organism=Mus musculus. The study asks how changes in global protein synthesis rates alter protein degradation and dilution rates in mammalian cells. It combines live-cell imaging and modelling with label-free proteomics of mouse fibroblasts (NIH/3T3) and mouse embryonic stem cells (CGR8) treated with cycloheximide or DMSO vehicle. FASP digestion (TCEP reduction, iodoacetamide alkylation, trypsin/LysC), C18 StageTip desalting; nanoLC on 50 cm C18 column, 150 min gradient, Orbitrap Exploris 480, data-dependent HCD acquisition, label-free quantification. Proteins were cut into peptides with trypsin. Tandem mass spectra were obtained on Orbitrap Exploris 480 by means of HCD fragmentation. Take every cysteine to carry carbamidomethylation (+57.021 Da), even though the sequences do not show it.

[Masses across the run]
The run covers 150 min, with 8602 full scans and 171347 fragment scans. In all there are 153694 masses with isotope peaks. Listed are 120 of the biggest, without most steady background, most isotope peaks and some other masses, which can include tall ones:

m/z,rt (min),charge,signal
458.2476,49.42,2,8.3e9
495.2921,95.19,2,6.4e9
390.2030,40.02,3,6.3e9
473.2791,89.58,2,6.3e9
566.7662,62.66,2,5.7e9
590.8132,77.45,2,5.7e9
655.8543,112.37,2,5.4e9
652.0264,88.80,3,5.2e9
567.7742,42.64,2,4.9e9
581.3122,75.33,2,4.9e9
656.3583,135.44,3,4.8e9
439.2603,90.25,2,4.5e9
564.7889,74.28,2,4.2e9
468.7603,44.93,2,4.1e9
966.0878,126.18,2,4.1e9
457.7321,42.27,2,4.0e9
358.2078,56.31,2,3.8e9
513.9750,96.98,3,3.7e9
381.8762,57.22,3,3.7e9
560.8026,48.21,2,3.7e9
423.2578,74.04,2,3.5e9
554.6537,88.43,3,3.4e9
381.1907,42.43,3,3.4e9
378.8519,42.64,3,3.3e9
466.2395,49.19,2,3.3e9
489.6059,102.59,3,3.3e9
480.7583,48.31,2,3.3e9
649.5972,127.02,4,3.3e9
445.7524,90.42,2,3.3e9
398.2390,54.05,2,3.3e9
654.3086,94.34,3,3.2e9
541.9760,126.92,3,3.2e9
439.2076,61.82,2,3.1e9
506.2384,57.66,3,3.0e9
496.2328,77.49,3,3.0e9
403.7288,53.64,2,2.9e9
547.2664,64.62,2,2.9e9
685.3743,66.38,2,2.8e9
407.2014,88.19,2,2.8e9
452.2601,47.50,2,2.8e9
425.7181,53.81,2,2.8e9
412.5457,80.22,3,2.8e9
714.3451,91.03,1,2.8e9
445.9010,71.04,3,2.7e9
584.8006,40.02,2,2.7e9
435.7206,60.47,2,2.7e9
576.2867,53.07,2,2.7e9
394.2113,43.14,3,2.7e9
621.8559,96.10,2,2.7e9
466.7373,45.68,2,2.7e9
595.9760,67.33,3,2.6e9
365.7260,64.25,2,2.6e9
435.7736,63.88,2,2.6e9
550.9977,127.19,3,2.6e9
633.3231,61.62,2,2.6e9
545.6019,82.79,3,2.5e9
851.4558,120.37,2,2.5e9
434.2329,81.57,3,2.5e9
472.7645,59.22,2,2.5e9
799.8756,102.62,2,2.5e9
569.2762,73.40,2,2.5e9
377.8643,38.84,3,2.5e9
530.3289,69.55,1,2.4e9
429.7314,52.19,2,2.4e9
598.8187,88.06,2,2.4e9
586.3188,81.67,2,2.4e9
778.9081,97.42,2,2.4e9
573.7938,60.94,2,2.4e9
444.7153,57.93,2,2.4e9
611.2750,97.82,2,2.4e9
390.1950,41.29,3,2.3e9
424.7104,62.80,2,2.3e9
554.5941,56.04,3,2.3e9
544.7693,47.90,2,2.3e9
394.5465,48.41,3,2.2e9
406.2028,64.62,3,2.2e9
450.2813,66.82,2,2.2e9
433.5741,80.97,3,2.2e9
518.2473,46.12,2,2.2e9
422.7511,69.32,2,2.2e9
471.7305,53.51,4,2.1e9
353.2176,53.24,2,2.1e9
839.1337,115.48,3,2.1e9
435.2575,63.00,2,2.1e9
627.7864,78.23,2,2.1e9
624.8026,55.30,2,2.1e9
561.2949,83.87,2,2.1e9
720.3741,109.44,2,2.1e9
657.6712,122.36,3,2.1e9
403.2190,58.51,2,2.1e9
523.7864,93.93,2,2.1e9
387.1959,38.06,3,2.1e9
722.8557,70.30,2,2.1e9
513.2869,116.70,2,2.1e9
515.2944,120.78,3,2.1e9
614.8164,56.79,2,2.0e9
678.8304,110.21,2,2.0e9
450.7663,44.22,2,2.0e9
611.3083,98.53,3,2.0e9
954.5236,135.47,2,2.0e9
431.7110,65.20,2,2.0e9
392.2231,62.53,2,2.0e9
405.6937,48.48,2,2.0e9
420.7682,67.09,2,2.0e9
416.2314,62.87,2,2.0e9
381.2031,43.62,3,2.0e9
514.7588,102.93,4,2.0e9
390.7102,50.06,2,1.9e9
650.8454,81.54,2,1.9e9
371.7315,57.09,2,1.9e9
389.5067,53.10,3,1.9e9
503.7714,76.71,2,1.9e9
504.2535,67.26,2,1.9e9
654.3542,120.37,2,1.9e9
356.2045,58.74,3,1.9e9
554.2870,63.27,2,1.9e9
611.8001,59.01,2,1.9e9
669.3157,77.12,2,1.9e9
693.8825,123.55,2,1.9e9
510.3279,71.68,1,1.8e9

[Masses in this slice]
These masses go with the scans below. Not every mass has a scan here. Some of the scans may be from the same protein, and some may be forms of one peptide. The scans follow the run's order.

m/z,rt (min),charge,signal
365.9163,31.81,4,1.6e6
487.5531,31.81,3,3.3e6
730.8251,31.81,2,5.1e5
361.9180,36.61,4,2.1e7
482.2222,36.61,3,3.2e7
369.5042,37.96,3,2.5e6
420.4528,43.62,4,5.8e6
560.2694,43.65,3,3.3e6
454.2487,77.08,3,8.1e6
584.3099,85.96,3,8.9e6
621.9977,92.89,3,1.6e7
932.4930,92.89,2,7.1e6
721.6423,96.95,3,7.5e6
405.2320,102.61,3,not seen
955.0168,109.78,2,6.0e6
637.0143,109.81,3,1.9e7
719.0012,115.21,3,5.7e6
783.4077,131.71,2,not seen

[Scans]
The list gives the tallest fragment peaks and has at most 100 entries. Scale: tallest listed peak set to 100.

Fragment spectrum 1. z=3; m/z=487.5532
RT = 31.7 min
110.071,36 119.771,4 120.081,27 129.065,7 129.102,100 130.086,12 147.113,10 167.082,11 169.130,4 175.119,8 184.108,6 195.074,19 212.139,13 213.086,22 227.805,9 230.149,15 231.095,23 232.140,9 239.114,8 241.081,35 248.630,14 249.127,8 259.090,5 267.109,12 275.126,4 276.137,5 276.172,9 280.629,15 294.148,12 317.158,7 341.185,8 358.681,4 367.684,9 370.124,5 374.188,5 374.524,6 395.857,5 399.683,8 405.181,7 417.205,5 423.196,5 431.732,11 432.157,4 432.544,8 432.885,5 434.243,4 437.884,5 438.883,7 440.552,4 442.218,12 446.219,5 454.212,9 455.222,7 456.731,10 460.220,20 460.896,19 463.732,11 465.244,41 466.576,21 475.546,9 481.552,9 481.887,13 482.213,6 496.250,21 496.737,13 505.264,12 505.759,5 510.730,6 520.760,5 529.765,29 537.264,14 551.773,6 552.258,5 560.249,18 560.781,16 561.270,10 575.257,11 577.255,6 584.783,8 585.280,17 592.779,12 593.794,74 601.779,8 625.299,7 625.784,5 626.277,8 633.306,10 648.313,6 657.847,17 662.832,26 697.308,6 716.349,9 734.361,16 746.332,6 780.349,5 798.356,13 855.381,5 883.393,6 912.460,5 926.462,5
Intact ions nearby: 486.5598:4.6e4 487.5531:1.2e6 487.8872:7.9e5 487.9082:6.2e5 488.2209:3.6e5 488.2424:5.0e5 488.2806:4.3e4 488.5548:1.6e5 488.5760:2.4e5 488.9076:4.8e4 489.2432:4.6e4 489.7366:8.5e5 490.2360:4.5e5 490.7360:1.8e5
Candidate peptides:
1. EEEFKTHHEM(ox)K (prob. 99%)
Peak annotations:
m/z 110.071: immonium H
m/z 120.081: immonium F
m/z 129.102: y1-H2O+
m/z 130.086: y1-NH3+
m/z 147.113: y1+
m/z 230.149: y2-CH4SO+
m/z 231.095: a2+
m/z 241.081: b2-H2O+
m/z 248.630: y4-CH4SO++
m/z 259.090: b2+
m/z 276.137: y2-H2O+
m/z 280.629: y4++
m/z 294.148: y2+
m/z 367.684: y6-CH4SO++
m/z 370.124: b3-H2O+
m/z 399.683: y6++
m/z 405.181: y3-H2O+
m/z 423.196: y3+
m/z 431.732: y7-CH4SO++
m/z 463.732: y7++
m/z 481.552: p-H2O+++
m/z 481.887: p-H2O+++ iso1
m/z 496.250: y4-CH4SO+
m/z 505.264: y8-CH4SO++
m/z 510.730: b8-H2O++
m/z 537.264: y8++
m/z 560.249: y4+
m/z 575.257: b9-H2O++
m/z 592.779: y9-H2O++
m/z 601.779: y9++
m/z 633.306: y5-CH4SO+
m/z 697.308: y5+
m/z 734.361: y6-CH4SO+
m/z 746.332: b6-H2O+
m/z 780.349: y6-H2O+
m/z 798.356: y6+
m/z 883.393: b7-H2O+

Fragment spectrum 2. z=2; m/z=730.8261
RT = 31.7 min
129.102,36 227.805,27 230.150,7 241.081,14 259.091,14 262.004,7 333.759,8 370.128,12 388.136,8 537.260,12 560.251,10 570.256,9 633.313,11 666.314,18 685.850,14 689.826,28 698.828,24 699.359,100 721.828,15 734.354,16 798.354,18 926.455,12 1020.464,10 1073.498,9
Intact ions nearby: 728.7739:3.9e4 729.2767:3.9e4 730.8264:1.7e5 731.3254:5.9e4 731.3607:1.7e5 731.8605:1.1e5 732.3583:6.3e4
Same neutral mass as scan 1, in a different charge state and at about the same time. Shared peaks include scan 1's b2+, y4+, y6+ and y8++.
Candidate peptides:
1. EEEFKTHHEM(ox)K (prob. 99%)
Peak annotations:
m/z 129.102: y1-H2O+
m/z 230.150: y2-CH4SO+
m/z 241.081: b2-H2O+
m/z 259.091: b2+
m/z 370.128: b3-H2O+
m/z 388.136: b3+
m/z 537.260: y8++
m/z 560.251: y4+
m/z 633.313: y5-CH4SO+
m/z 666.314: y10++
m/z 698.828: p-CH4SO++
m/z 721.828: p-H2O++
m/z 734.354: y6-CH4SO+
m/z 798.354: y6+
m/z 926.455: y7+
m/z 1020.464: b8-H2O+

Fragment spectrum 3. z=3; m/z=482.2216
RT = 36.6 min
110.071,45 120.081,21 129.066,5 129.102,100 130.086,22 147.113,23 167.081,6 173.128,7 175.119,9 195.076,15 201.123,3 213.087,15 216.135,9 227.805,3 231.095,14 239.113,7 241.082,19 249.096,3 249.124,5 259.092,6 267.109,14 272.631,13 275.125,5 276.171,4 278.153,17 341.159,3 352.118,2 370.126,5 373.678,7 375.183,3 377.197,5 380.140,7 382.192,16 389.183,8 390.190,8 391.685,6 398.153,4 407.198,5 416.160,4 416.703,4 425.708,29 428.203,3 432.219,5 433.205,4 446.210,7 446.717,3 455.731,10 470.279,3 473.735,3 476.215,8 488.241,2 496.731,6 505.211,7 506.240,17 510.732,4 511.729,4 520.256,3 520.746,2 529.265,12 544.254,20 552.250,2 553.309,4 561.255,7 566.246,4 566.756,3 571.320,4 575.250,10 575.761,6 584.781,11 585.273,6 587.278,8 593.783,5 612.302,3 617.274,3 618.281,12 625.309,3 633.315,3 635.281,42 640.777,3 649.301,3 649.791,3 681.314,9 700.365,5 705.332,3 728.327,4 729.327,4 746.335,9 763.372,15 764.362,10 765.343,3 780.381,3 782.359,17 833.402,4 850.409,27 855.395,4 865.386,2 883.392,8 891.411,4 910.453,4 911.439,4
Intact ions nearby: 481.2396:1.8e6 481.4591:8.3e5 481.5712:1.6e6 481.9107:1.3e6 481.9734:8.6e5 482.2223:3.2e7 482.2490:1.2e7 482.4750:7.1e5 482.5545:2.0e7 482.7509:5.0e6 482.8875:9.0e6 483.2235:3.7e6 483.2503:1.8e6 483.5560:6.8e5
Against scan 2, this peptide measures about 15.99 Da lighter. Recurring here: scan 2's b2+. Shifted by that mass, divided by the ion's charge: scan 2's y4+ to 544.254, y6+ to 782.359, y7+ to 910.453, y8++ to 529.265.
Candidate peptides:
1. EEEFKTHHEMK (prob. 99%)
Peak annotations:
m/z 110.071: immonium H
m/z 120.081: immonium F
m/z 129.102: y1-H2O+
m/z 130.086: y1-NH3+
m/z 147.113: y1+
m/z 231.095: a2+
m/z 239.113: int TH
m/z 241.082: b2-H2O+
m/z 249.096: int HE-H2O
m/z 259.092: b2+
m/z 267.109: int HE
m/z 272.631: y4++
m/z 275.125: int HH
m/z 276.171: int FK
m/z 278.153: y2+
m/z 341.159: y5++
m/z 370.126: b3-H2O+
m/z 389.183: y3-H2O+
m/z 391.685: y6++
m/z 407.198: y3+
m/z 455.731: y7++
m/z 476.215: p-H2O+++
m/z 505.211: int THHE
m/z 510.732: b8-H2O++
m/z 520.256: y8-H2O++
m/z 520.746: y8-NH3++
m/z 529.265: y8++
m/z 544.254: y4+
m/z 575.250: b9-H2O++
m/z 584.781: y9-H2O++
m/z 585.273: y9-NH3++
m/z 593.783: y9++
m/z 640.777: b10-H2O++
m/z 649.301: y10-H2O++
m/z 649.791: y10-NH3++
m/z 681.314: y5+
m/z 746.335: b6-H2O+
m/z 782.359: y6+
m/z 883.392: b7-H2O+
m/z 910.453: y7+

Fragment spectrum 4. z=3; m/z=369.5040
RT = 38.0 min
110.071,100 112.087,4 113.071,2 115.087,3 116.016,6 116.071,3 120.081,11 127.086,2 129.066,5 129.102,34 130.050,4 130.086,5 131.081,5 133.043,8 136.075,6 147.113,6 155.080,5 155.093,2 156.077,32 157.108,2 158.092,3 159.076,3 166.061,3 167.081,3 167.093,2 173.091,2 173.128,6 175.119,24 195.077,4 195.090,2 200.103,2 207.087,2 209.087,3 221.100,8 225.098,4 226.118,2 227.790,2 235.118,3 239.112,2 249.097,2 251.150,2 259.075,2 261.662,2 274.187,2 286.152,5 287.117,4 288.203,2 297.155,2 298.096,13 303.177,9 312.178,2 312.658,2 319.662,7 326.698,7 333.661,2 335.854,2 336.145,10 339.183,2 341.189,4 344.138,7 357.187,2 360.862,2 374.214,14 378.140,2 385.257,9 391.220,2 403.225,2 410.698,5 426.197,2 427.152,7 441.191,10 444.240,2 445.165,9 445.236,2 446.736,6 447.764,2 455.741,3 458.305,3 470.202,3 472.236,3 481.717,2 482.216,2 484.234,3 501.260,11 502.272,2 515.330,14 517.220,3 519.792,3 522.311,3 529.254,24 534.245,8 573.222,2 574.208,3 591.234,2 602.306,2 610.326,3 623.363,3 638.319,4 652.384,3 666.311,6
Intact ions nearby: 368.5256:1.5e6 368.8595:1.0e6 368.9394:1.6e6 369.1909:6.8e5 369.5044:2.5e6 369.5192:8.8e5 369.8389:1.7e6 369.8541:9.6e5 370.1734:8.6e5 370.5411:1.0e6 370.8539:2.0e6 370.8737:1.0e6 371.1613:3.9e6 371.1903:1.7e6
Candidate peptides:
1. RPSMGHPGMH (prob. 99%)
Peak annotations:
m/z 110.071: immonium H
m/z 112.087: immonium R-NH3
m/z 156.077: y1+
m/z 221.100: y4++
m/z 287.117: y2+
m/z 333.661: b6++
m/z 341.189: b3+
m/z 344.138: y3+
m/z 410.698: b8++
m/z 441.191: y4+
m/z 444.240: a4+
m/z 472.236: b4+
m/z 501.260: a5+
m/z 529.254: b5+
m/z 638.319: a6+
m/z 666.311: b6+

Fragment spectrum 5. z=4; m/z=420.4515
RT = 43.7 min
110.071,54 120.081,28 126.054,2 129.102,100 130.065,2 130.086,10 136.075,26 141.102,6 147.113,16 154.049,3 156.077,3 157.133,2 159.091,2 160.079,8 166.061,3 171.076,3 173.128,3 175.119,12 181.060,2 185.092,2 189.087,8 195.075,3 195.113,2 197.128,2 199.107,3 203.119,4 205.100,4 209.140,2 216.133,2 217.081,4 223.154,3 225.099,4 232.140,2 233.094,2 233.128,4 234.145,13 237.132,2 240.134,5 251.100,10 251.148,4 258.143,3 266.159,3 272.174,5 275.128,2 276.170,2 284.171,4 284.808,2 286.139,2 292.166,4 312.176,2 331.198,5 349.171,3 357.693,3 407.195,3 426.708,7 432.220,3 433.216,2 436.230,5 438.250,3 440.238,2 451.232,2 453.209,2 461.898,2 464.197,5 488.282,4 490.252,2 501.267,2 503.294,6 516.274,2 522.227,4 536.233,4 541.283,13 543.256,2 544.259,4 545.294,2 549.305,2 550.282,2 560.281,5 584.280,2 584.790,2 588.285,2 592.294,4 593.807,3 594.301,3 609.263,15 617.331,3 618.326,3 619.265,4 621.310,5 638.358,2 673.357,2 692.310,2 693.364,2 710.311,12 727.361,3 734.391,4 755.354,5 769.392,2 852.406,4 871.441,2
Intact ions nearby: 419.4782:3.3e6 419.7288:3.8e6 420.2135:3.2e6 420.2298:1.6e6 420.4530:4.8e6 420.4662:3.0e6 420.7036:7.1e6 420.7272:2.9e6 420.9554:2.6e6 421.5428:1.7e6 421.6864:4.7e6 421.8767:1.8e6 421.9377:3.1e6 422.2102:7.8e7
Candidate peptides:
1. DYKEYKPYKDDSK (prob. 90%)
Peak annotations:
m/z 129.102: y1-H2O+
m/z 130.086: y1-NH3+
m/z 136.075: immonium Y
m/z 147.113: y1+
m/z 216.133: y2-H2O+
m/z 234.145: y2+
m/z 251.100: a2+
m/z 284.808: y7+++
m/z 349.171: y3+
m/z 407.195: b3+
m/z 426.708: y7++
m/z 464.197: y4+
m/z 536.233: b4+
m/z 544.259: b8++
m/z 549.305: int KEYK
m/z 592.294: y5+
m/z 755.354: y6+
m/z 852.406: y7+

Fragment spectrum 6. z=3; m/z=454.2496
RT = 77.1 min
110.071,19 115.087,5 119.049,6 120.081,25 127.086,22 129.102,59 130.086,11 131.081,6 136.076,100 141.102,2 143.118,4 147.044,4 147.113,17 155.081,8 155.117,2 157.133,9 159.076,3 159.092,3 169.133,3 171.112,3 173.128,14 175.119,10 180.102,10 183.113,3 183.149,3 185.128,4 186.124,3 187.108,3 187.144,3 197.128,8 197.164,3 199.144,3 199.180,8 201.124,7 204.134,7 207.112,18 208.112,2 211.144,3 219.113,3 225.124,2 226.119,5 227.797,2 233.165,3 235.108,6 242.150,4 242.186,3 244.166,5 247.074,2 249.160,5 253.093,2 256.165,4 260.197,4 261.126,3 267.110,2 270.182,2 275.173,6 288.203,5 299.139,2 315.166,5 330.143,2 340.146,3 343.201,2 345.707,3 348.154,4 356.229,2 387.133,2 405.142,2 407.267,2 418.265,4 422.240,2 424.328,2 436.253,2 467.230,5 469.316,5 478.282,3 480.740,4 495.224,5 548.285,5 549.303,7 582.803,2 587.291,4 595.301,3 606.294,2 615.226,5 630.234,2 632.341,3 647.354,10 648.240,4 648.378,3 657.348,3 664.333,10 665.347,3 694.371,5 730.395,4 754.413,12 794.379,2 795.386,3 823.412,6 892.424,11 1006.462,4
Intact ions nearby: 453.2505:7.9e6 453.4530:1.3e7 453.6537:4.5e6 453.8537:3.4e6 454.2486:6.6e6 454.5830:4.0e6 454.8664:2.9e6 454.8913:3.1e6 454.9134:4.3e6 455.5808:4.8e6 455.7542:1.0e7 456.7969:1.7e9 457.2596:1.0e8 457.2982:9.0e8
Candidate peptides:
1. IIKNPMDMGTIK (prob. 99%)
Peak annotations:
m/z 129.102: y1-H2O+
m/z 130.086: y1-NH3+
m/z 147.113: y1+
m/z 169.133: b3-H2O++
m/z 199.180: a2+
m/z 201.124: y4-NH3++
m/z 242.186: y2-H2O+
m/z 260.197: y2+
m/z 275.173: b5-NH3++
m/z 418.265: y4+
m/z 469.316: b4+
m/z 495.224: y9-NH3++
m/z 549.303: y5+
m/z 664.333: y6+
m/z 795.386: y7+
m/z 892.424: y8+
m/z 1006.462: y9+

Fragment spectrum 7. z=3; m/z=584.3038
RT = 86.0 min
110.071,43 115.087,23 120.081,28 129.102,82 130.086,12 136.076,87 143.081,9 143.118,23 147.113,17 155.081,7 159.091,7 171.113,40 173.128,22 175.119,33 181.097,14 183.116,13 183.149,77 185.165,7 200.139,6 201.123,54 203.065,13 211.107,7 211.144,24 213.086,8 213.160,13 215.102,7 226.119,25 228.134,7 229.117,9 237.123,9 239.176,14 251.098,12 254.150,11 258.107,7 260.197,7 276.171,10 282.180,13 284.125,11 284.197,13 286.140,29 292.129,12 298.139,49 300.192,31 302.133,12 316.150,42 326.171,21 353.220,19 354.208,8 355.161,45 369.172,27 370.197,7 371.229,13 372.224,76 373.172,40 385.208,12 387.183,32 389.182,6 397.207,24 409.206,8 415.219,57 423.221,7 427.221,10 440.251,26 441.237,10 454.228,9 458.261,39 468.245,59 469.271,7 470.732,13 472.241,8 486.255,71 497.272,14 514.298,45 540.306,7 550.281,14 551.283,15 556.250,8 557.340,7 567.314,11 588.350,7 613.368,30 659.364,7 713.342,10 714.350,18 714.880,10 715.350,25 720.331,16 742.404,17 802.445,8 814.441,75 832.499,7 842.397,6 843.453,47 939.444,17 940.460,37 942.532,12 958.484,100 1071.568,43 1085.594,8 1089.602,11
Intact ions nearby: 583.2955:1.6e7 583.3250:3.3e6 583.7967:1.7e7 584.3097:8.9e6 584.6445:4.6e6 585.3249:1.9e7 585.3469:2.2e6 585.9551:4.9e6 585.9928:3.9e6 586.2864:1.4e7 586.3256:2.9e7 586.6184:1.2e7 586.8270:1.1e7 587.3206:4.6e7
Candidate peptides:
1. AAYQEVFKPENVSLR (prob. 90%)
Peak annotations:
m/z 115.087: a2+
m/z 120.081: immonium F
m/z 136.076: immonium Y
m/z 143.081: b2+
m/z 175.119: y1+
m/z 588.350: y5+
m/z 659.364: y11++
m/z 714.880: y12-NH3++
m/z 814.441: y7+
m/z 942.532: y8+
m/z 1089.602: y9+

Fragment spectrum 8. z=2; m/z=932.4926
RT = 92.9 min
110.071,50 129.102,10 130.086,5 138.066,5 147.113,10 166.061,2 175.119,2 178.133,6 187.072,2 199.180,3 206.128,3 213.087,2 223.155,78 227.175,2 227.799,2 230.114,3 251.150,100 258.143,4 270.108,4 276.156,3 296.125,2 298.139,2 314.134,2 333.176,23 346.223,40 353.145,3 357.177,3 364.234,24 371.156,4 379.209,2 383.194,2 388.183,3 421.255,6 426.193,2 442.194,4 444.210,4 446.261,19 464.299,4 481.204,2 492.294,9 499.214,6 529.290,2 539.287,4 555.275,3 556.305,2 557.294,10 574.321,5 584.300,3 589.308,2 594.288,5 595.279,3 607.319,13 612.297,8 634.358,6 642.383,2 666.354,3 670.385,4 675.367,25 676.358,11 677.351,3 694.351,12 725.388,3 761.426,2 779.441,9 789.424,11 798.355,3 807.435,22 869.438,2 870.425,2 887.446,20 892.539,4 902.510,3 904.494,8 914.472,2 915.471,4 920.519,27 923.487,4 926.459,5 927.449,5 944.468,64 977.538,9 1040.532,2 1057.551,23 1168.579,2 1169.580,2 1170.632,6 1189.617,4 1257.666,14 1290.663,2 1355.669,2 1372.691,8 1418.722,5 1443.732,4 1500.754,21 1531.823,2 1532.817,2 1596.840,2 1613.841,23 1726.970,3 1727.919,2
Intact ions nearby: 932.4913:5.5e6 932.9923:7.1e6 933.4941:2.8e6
Candidate peptides:
1. HLIGADSLIGPDTQIGEK (prob. 99%)
Peak annotations:
m/z 110.071: immonium H
m/z 129.102: y1-H2O+
m/z 130.086: y1-NH3+
m/z 147.113: y1+
m/z 187.072: int AD
m/z 199.180: int LI-CO
m/z 213.087: int PD
m/z 223.155: a2+
m/z 227.175: int LI
m/z 230.114: int TQ
m/z 251.150: b2+
m/z 258.143: y2-H2O+
m/z 270.108: int GPD
m/z 276.156: y2+
m/z 296.125: int PDT-H2O
m/z 314.134: int PDT
m/z 333.176: y3+
m/z 346.223: b3-H2O+
m/z 357.177: int IGAD
m/z 364.234: b3+
m/z 371.156: int GPDT
m/z 383.194: int IGPD
m/z 421.255: b4+
m/z 442.194: int PDTQ
m/z 446.261: y4+
m/z 464.299: a5+
m/z 492.294: b5+
m/z 555.275: int PDTQI
m/z 556.305: y5-H2O+
m/z 557.294: y5-NH3+
m/z 574.321: y5+
m/z 589.308: b6-H2O+
m/z 607.319: b6+
m/z 612.297: int PDTQIG
m/z 666.354: a7+
m/z 675.367: y6+
m/z 694.351: b7+
m/z 779.441: a8+
m/z 789.424: b8-H2O+
m/z 807.435: b8+
m/z 869.438: y8-H2O+
m/z 870.425: y8-NH3+
m/z 887.446: y8+
m/z 902.510: b9-H2O+
m/z 920.519: b9+
m/z 923.487: p-H2O++
m/z 926.459: y9-H2O+
m/z 927.449: y9-NH3+
m/z 944.468: y9+
m/z 977.538: b10+
m/z 1040.532: y10-NH3+
m/z 1057.551: y10+
m/z 1170.632: y11+
m/z 1189.617: b12+
m/z 1257.666: y12+
m/z 1290.663: b13+
m/z 1355.669: y13-NH3+
m/z 1372.691: y13+
m/z 1418.722: b14+
m/z 1443.732: y14+
m/z 1500.754: y15+
m/z 1531.823: b15+
m/z 1532.817: b15+ iso1
m/z 1613.841: y16+

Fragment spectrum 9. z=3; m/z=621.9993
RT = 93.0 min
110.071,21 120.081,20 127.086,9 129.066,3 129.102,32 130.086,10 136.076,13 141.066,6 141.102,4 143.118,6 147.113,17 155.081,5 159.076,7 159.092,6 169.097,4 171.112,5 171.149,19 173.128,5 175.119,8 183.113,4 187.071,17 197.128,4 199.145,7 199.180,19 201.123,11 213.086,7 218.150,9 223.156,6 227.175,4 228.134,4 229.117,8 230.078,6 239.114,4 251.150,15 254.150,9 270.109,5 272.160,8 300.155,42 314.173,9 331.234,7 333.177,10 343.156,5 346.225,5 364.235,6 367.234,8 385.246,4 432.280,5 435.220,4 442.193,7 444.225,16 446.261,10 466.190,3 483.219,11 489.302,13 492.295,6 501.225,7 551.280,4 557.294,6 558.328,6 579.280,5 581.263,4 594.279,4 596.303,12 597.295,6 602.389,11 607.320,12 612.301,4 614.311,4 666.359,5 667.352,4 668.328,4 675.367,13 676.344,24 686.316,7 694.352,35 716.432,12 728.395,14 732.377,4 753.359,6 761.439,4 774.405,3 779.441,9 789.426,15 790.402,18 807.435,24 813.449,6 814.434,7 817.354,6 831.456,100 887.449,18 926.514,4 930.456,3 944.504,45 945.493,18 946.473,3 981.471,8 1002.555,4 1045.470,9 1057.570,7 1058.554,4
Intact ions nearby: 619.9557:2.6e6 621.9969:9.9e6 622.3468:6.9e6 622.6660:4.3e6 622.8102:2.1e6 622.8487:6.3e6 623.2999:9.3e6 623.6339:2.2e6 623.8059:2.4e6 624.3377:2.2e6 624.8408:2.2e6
Same neutral mass as scan 8, in a different charge state and at about the same time. The peaks in common include scan 8's b6+, b7+, b8+, y1+, y3+, y4+, y6+ and y8+.
Candidate peptides:
1. HLIGADSLIGPDTQIGEK (prob. 99%)
Peak annotations:
m/z 110.071: immonium H
m/z 129.102: y1-H2O+
m/z 130.086: y1-NH3+
m/z 147.113: y1+
m/z 223.156: a2+
m/z 251.150: b2+
m/z 270.109: int GPD
m/z 300.155: int IGE
m/z 333.177: y3+
m/z 346.225: b3-H2O+
m/z 364.235: b3+
m/z 435.220: y8-H2O++
m/z 442.193: int PDTQ
m/z 444.225: y8++
m/z 446.261: y4+
m/z 492.295: b5+
m/z 557.294: y5-NH3+
m/z 607.320: b6+
m/z 612.301: int PDTQIG
m/z 666.359: a7+
m/z 675.367: y6+
m/z 676.344: b7-H2O+
m/z 694.352: b7+
m/z 779.441: a8+
m/z 789.426: b8-H2O+
m/z 790.402: y7+
m/z 807.435: b8+
m/z 887.449: y8+

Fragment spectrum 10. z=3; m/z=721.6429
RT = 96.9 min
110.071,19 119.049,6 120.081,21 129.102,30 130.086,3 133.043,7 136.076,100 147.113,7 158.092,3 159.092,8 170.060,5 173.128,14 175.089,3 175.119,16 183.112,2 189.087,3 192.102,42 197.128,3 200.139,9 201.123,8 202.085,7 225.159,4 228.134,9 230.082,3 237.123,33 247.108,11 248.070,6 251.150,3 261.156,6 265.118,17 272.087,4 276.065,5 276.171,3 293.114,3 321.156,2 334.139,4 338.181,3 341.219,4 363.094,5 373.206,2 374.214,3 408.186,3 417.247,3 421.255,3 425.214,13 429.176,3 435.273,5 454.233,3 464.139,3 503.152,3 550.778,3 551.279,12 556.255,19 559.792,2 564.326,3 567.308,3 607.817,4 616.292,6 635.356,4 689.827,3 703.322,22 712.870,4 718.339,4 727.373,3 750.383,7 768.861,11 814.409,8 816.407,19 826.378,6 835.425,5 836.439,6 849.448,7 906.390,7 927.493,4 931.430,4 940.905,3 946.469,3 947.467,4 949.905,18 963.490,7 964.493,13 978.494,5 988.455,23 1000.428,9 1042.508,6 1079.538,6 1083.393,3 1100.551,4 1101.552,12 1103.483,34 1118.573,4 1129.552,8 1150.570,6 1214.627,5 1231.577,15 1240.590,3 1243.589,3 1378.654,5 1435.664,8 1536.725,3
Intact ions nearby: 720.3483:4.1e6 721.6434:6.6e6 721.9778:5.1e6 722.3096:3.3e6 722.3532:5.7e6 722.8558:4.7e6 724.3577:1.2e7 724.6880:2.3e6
Candidate peptides:
1. YTSCDTGFKDGDLFMSYR (prob. 99%)
Peak annotations:
m/z 120.081: immonium F
m/z 133.043: immonium C(cam)
m/z 136.076: immonium Y
m/z 158.092: y1-NH3+
m/z 175.119: y1+
m/z 189.087: int TS
m/z 237.123: a2+
m/z 247.108: b2-H2O+
m/z 248.070: int SC
m/z 265.118: b2+
m/z 276.065: int CD
m/z 276.171: int FK
m/z 321.156: y2-NH3+
m/z 334.139: b3-H2O+
m/z 338.181: y2+
m/z 363.094: int SCD
m/z 408.186: y3-NH3+
m/z 425.214: y3+
m/z 556.255: y4+
m/z 616.292: y10++
m/z 689.827: y11++
m/z 703.322: y5+
m/z 718.339: y12++
m/z 768.861: y13++
m/z 816.407: y6+
m/z 826.378: y14++
m/z 906.390: y15++
m/z 931.430: y7+
m/z 940.905: y16-H2O++
m/z 949.905: y16++
m/z 988.455: y8+
m/z 1000.428: y17++
m/z 1103.483: y9+
m/z 1231.577: y10+
m/z 1378.654: y11+
m/z 1435.664: y12+
m/z 1536.725: y13+
Likely interfering peptide: SLNSDISYFGVGGK (2+), giving y1+ 147.113, b2+ 201.123, y3+ 261.156, y5+ 417.247, y7+ 727.373, y8+ 814.409, y9+ 927.493, y11+ 1129.552, b12+ 1240.590, y12+ 1243.589

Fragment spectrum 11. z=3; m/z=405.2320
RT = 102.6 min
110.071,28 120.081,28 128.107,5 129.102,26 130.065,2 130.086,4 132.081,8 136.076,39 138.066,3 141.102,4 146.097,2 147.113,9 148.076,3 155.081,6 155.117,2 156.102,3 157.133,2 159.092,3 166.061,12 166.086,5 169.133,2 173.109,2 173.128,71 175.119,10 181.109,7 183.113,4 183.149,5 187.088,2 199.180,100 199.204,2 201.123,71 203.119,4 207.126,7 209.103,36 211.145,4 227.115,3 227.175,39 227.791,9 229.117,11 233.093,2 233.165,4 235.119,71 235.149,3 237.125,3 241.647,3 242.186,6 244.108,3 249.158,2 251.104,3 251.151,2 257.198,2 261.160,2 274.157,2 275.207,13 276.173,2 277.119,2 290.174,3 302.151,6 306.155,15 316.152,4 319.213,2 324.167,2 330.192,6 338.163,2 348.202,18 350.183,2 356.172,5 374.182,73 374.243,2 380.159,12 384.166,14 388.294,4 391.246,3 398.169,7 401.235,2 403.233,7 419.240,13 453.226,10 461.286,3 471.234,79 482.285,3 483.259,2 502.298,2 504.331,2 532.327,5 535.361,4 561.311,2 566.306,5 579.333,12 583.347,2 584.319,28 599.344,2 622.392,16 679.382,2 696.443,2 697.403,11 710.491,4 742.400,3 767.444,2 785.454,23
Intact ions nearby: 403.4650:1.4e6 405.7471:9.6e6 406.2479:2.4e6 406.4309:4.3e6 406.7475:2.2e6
Candidate peptides:
1. SLDIYSFIKK (prob. 99%)
Peak annotations:
m/z 120.081: immonium F
m/z 129.102: y1-H2O+
m/z 130.086: y1-NH3+
m/z 136.076: immonium Y
m/z 147.113: y1+
m/z 173.128: a2+
m/z 183.113: b2-H2O+
m/z 201.123: b2+
m/z 257.198: y2-H2O+
m/z 275.207: y2+
m/z 316.152: b3+
m/z 380.159: int YSF-H2O
m/z 388.294: y3+
m/z 398.169: int YSF
m/z 535.361: y4+
m/z 622.392: y5+
m/z 767.444: y6-H2O+
m/z 785.454: y6+

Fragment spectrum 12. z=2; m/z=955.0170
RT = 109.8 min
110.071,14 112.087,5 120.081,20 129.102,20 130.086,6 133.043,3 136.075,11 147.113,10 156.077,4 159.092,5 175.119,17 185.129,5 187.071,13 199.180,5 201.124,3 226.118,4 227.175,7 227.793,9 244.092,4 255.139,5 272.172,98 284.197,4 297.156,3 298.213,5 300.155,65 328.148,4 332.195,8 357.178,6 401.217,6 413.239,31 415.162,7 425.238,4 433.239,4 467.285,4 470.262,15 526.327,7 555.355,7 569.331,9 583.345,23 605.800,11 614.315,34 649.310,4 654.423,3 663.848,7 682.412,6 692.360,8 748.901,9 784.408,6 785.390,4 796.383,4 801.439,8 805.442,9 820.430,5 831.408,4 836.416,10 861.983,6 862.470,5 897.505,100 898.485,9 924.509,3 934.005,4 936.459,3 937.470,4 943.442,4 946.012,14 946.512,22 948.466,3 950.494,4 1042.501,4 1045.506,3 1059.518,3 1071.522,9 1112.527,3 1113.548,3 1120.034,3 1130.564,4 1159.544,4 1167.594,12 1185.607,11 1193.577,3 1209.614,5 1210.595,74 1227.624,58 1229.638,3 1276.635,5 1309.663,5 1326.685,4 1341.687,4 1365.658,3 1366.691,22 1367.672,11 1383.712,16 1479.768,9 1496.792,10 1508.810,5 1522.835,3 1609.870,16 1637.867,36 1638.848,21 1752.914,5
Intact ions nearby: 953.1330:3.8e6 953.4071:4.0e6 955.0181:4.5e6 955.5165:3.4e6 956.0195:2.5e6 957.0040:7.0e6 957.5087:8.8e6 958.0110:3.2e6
Candidate peptides:
1. DALLLGVPAGSNPFREPR (prob. 99%)
Peak annotations:
m/z 112.087: immonium R-NH3
m/z 120.081: immonium F
m/z 175.119: y1+
m/z 185.129: int AL
m/z 187.071: b2+
m/z 199.180: int LL-CO
m/z 226.118: int PAG
m/z 227.175: int LL
m/z 272.172: y2+
m/z 284.197: int LLG
m/z 298.213: int ALL
m/z 300.155: b3+
m/z 401.217: y3+
m/z 413.239: b4+
m/z 526.327: b5+
m/z 583.345: b6+
m/z 605.800: y11-NH3++
m/z 614.315: y11++
m/z 654.423: a7+
m/z 663.848: y12++
m/z 682.412: b7+
m/z 692.360: y13++
m/z 748.901: y14++
m/z 784.408: y6-NH3+
m/z 801.439: y6+
m/z 805.442: y15++
m/z 861.983: y16++
m/z 897.505: y17++
m/z 946.012: p-H2O++
m/z 946.512: p-NH3++
m/z 1042.501: y9-NH3+
m/z 1113.548: y10-NH3+
m/z 1130.564: y10+
m/z 1209.614: y11-H2O+
m/z 1210.595: y11-NH3+
m/z 1227.624: y11+
m/z 1309.663: y12-NH3+
m/z 1326.685: y12+
m/z 1366.691: y13-NH3+
m/z 1383.712: y13+
m/z 1479.768: y14-NH3+
m/z 1496.792: y14+
m/z 1508.810: b15+
m/z 1609.870: y15+
m/z 1637.867: b16+

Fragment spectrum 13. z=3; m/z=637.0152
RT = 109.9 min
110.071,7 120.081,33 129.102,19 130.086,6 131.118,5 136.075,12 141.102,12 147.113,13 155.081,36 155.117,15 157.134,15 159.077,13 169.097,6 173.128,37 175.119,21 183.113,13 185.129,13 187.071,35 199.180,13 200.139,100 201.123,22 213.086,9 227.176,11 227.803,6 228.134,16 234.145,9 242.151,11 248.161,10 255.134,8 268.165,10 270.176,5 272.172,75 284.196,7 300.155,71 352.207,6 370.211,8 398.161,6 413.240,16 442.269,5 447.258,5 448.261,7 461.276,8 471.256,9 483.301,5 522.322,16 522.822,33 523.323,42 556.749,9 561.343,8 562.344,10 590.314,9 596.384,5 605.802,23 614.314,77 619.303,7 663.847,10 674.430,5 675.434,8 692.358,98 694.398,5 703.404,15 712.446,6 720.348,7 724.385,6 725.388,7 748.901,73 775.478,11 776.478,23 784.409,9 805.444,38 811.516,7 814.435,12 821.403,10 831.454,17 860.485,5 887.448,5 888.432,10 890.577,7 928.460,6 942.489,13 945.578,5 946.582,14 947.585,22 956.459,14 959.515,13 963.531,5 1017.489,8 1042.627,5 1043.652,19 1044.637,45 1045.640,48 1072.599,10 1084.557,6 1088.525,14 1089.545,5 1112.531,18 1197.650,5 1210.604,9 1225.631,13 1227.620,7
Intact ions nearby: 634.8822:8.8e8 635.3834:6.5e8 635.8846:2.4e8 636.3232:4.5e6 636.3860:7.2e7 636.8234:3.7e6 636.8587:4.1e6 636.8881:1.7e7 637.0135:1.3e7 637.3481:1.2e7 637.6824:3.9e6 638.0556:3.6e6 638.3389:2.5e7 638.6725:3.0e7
The same neutral mass as scan 12, in a different charge state and at about the same time. Shared peaks include scan 12's y1+, y2+, y11+, y11++, y12++, y13++, y14++ and y15++.
Candidate peptides:
1. DALLLGVPAGSNPFREPR (prob. 90%)
Peak annotations:
m/z 120.081: immonium F
m/z 159.077: a2+
m/z 175.119: y1+
m/z 187.071: b2+
m/z 268.165: int VPA
m/z 272.172: y2+
m/z 284.196: int LLG
m/z 300.155: b3+
m/z 413.240: b4+
m/z 605.802: y11-NH3++
m/z 614.314: y11++
m/z 663.847: y12++
m/z 692.358: y13++
m/z 748.901: y14++
m/z 784.409: y6-NH3+
m/z 805.444: y15++
m/z 1210.604: y11-NH3+
m/z 1227.620: y11+
Likely interfering peptide: SLLQQLENVTK (2+), giving y1+ 147.113, b2+ 201.123, y2+ 248.161, b4+ 442.269, y5+ 590.314, y7+ 831.454, y8+ 959.515, y9+ 1072.599

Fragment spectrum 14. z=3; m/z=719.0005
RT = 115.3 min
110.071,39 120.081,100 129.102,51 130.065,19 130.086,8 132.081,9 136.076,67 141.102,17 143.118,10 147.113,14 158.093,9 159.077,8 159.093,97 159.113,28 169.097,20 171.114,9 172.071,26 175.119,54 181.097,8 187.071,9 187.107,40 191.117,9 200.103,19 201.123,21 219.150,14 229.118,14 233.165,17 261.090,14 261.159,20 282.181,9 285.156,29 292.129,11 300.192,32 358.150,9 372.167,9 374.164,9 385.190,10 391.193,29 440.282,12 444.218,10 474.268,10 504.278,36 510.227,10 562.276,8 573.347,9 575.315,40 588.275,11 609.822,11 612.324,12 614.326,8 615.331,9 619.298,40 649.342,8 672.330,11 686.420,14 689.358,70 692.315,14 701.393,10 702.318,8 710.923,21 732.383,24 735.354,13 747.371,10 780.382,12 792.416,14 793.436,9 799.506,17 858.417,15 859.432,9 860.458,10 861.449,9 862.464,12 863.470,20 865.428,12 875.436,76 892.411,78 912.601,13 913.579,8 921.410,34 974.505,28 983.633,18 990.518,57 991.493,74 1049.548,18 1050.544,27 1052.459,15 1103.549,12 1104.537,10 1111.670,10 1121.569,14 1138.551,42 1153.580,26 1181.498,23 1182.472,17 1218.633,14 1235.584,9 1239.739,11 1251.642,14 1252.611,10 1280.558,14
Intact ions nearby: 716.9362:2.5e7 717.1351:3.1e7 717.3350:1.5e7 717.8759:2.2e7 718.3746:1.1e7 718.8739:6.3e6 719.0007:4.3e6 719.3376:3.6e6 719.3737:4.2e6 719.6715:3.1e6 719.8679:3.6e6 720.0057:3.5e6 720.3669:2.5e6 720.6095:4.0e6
Candidate peptides:
1. KAEQMFGEMEVWNAISER (prob. 99%)
Peak annotations:
m/z 120.081: immonium F
m/z 158.093: y1-NH3+
m/z 159.093: immonium W
m/z 175.119: y1+
m/z 372.167: int WNA
m/z 374.164: y3-NH3+
m/z 391.193: y3+
m/z 504.278: y4+
m/z 575.315: y5+
m/z 672.330: y6-NH3+
m/z 689.358: y6+
m/z 702.318: y12-NH3++
m/z 735.354: b6+
m/z 858.417: y7-NH3+
m/z 875.436: y7+
m/z 921.410: b8+
m/z 974.505: y8+
m/z 1052.459: b9+
m/z 1103.549: y9+
m/z 1181.498: b10+
m/z 1280.558: b11+
Likely interfering peptide: SVLFVCLGNICR (2+), giving b2+ 187.107, b3+ 300.192, y4+ 562.276, y5+ 619.298, y6+ 732.383, y7+ 892.411, y9+ 1138.551, y10+ 1251.642

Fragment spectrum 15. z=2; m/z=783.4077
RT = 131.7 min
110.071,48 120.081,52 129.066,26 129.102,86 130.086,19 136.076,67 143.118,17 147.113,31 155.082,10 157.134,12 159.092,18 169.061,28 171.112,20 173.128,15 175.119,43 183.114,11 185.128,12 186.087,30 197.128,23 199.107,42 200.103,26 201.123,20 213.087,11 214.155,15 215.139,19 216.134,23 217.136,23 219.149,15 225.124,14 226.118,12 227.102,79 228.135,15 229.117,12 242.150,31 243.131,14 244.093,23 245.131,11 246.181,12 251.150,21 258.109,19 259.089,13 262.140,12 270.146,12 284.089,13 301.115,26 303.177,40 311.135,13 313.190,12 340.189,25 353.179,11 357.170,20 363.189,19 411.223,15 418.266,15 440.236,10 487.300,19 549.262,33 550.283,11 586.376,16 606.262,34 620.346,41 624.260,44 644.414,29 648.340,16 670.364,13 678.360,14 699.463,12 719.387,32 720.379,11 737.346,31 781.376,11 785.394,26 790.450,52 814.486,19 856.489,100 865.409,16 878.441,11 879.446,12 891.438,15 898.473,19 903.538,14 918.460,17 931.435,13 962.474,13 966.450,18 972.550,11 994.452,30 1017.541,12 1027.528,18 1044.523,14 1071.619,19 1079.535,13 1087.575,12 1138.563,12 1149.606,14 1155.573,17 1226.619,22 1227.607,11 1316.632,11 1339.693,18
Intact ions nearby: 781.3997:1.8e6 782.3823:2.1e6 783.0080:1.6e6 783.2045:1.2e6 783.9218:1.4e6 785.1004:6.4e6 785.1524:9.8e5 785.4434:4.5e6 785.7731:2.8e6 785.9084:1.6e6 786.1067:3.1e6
Candidate peptides:
1. PELAQELHVWTDK (prob. 90%)
Peak annotations:
m/z 110.071: immonium H
m/z 129.102: y1-H2O+
m/z 130.086: y1-NH3+
m/z 147.113: y1+
m/z 159.092: immonium W
m/z 199.107: a2+
m/z 227.102: b2+
m/z 262.140: y2+
m/z 313.190: int LAQ
m/z 340.189: b3+
m/z 363.189: y3+
m/z 411.223: b4+
m/z 549.262: y4+
m/z 648.340: y5+
m/z 670.364: y11++
m/z 785.394: y6+
m/z 898.473: y7+
m/z 918.460: b8+
m/z 1017.541: b9+
m/z 1027.528: y8+
m/z 1138.563: y9-NH3+
m/z 1155.573: y9+
m/z 1226.619: y10+
m/z 1339.693: y11+

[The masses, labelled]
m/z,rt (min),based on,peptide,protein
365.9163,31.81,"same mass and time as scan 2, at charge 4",EEEFKTHHEM(ox)K,Bclaf1
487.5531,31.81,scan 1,EEEFKTHHEM(ox)K,Bclaf1
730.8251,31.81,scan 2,EEEFKTHHEM(ox)K,Bclaf1
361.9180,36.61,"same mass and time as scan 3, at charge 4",EEEFKTHHEMK,Bclaf1
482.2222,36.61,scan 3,EEEFKTHHEMK,Bclaf1
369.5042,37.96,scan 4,RPSMGHPGMH,Prpf40a
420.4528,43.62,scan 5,DYKEYKPYKDDSK,Bclaf1
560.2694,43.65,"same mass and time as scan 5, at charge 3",DYKEYKPYKDDSK,Bclaf1
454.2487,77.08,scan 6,IIKNPMDMGTIK,Brd3
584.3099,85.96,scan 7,AAYQEVFKPENVSLR,Smg5
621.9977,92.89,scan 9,HLIGADSLIGPDTQIGEK,Eif2b3
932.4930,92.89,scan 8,HLIGADSLIGPDTQIGEK,Eif2b3
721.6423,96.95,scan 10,YTSCDTGFKDGDLFMSYR,Nt5c2
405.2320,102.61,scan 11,SLDIYSFIKK,Eif2b3
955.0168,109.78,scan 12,DALLLGVPAGSNPFREPR,Gng10
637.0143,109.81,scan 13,DALLLGVPAGSNPFREPR,Gng10
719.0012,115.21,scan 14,KAEQMFGEMEVWNAISER,Prpf40a
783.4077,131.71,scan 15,PELAQELHVWTDK,Nt5c2

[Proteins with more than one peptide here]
- Scans 1, 2, 3 and 5: 2 peptides of Bcl-2-associated transcription factor 1 (Bclaf1, Q8K019). These scans cover residues 727-739 and 773-783 of its 919 residues.
- Scans 4 and 14: 2 peptides of Pre-mRNA-processing factor 40 homolog A (Prpf40a, Q9R1C7). These scans cover residues 53-62 and 481-498 of its 953 residues.
- Scans 8, 9 and 11: 2 peptides of Translation initiation factor eIF2B subunit gamma (Eif2b3, B1AUN2). These scans cover residues 260-269 and 350-367 of its 452 residues.
- Scans 10 and 15: 2 peptides of Cytosolic purine 5'-nucleotidase (Nt5c2, Q3V1L4). These scans cover residues 178-195 and 373-385 of its 560 residues.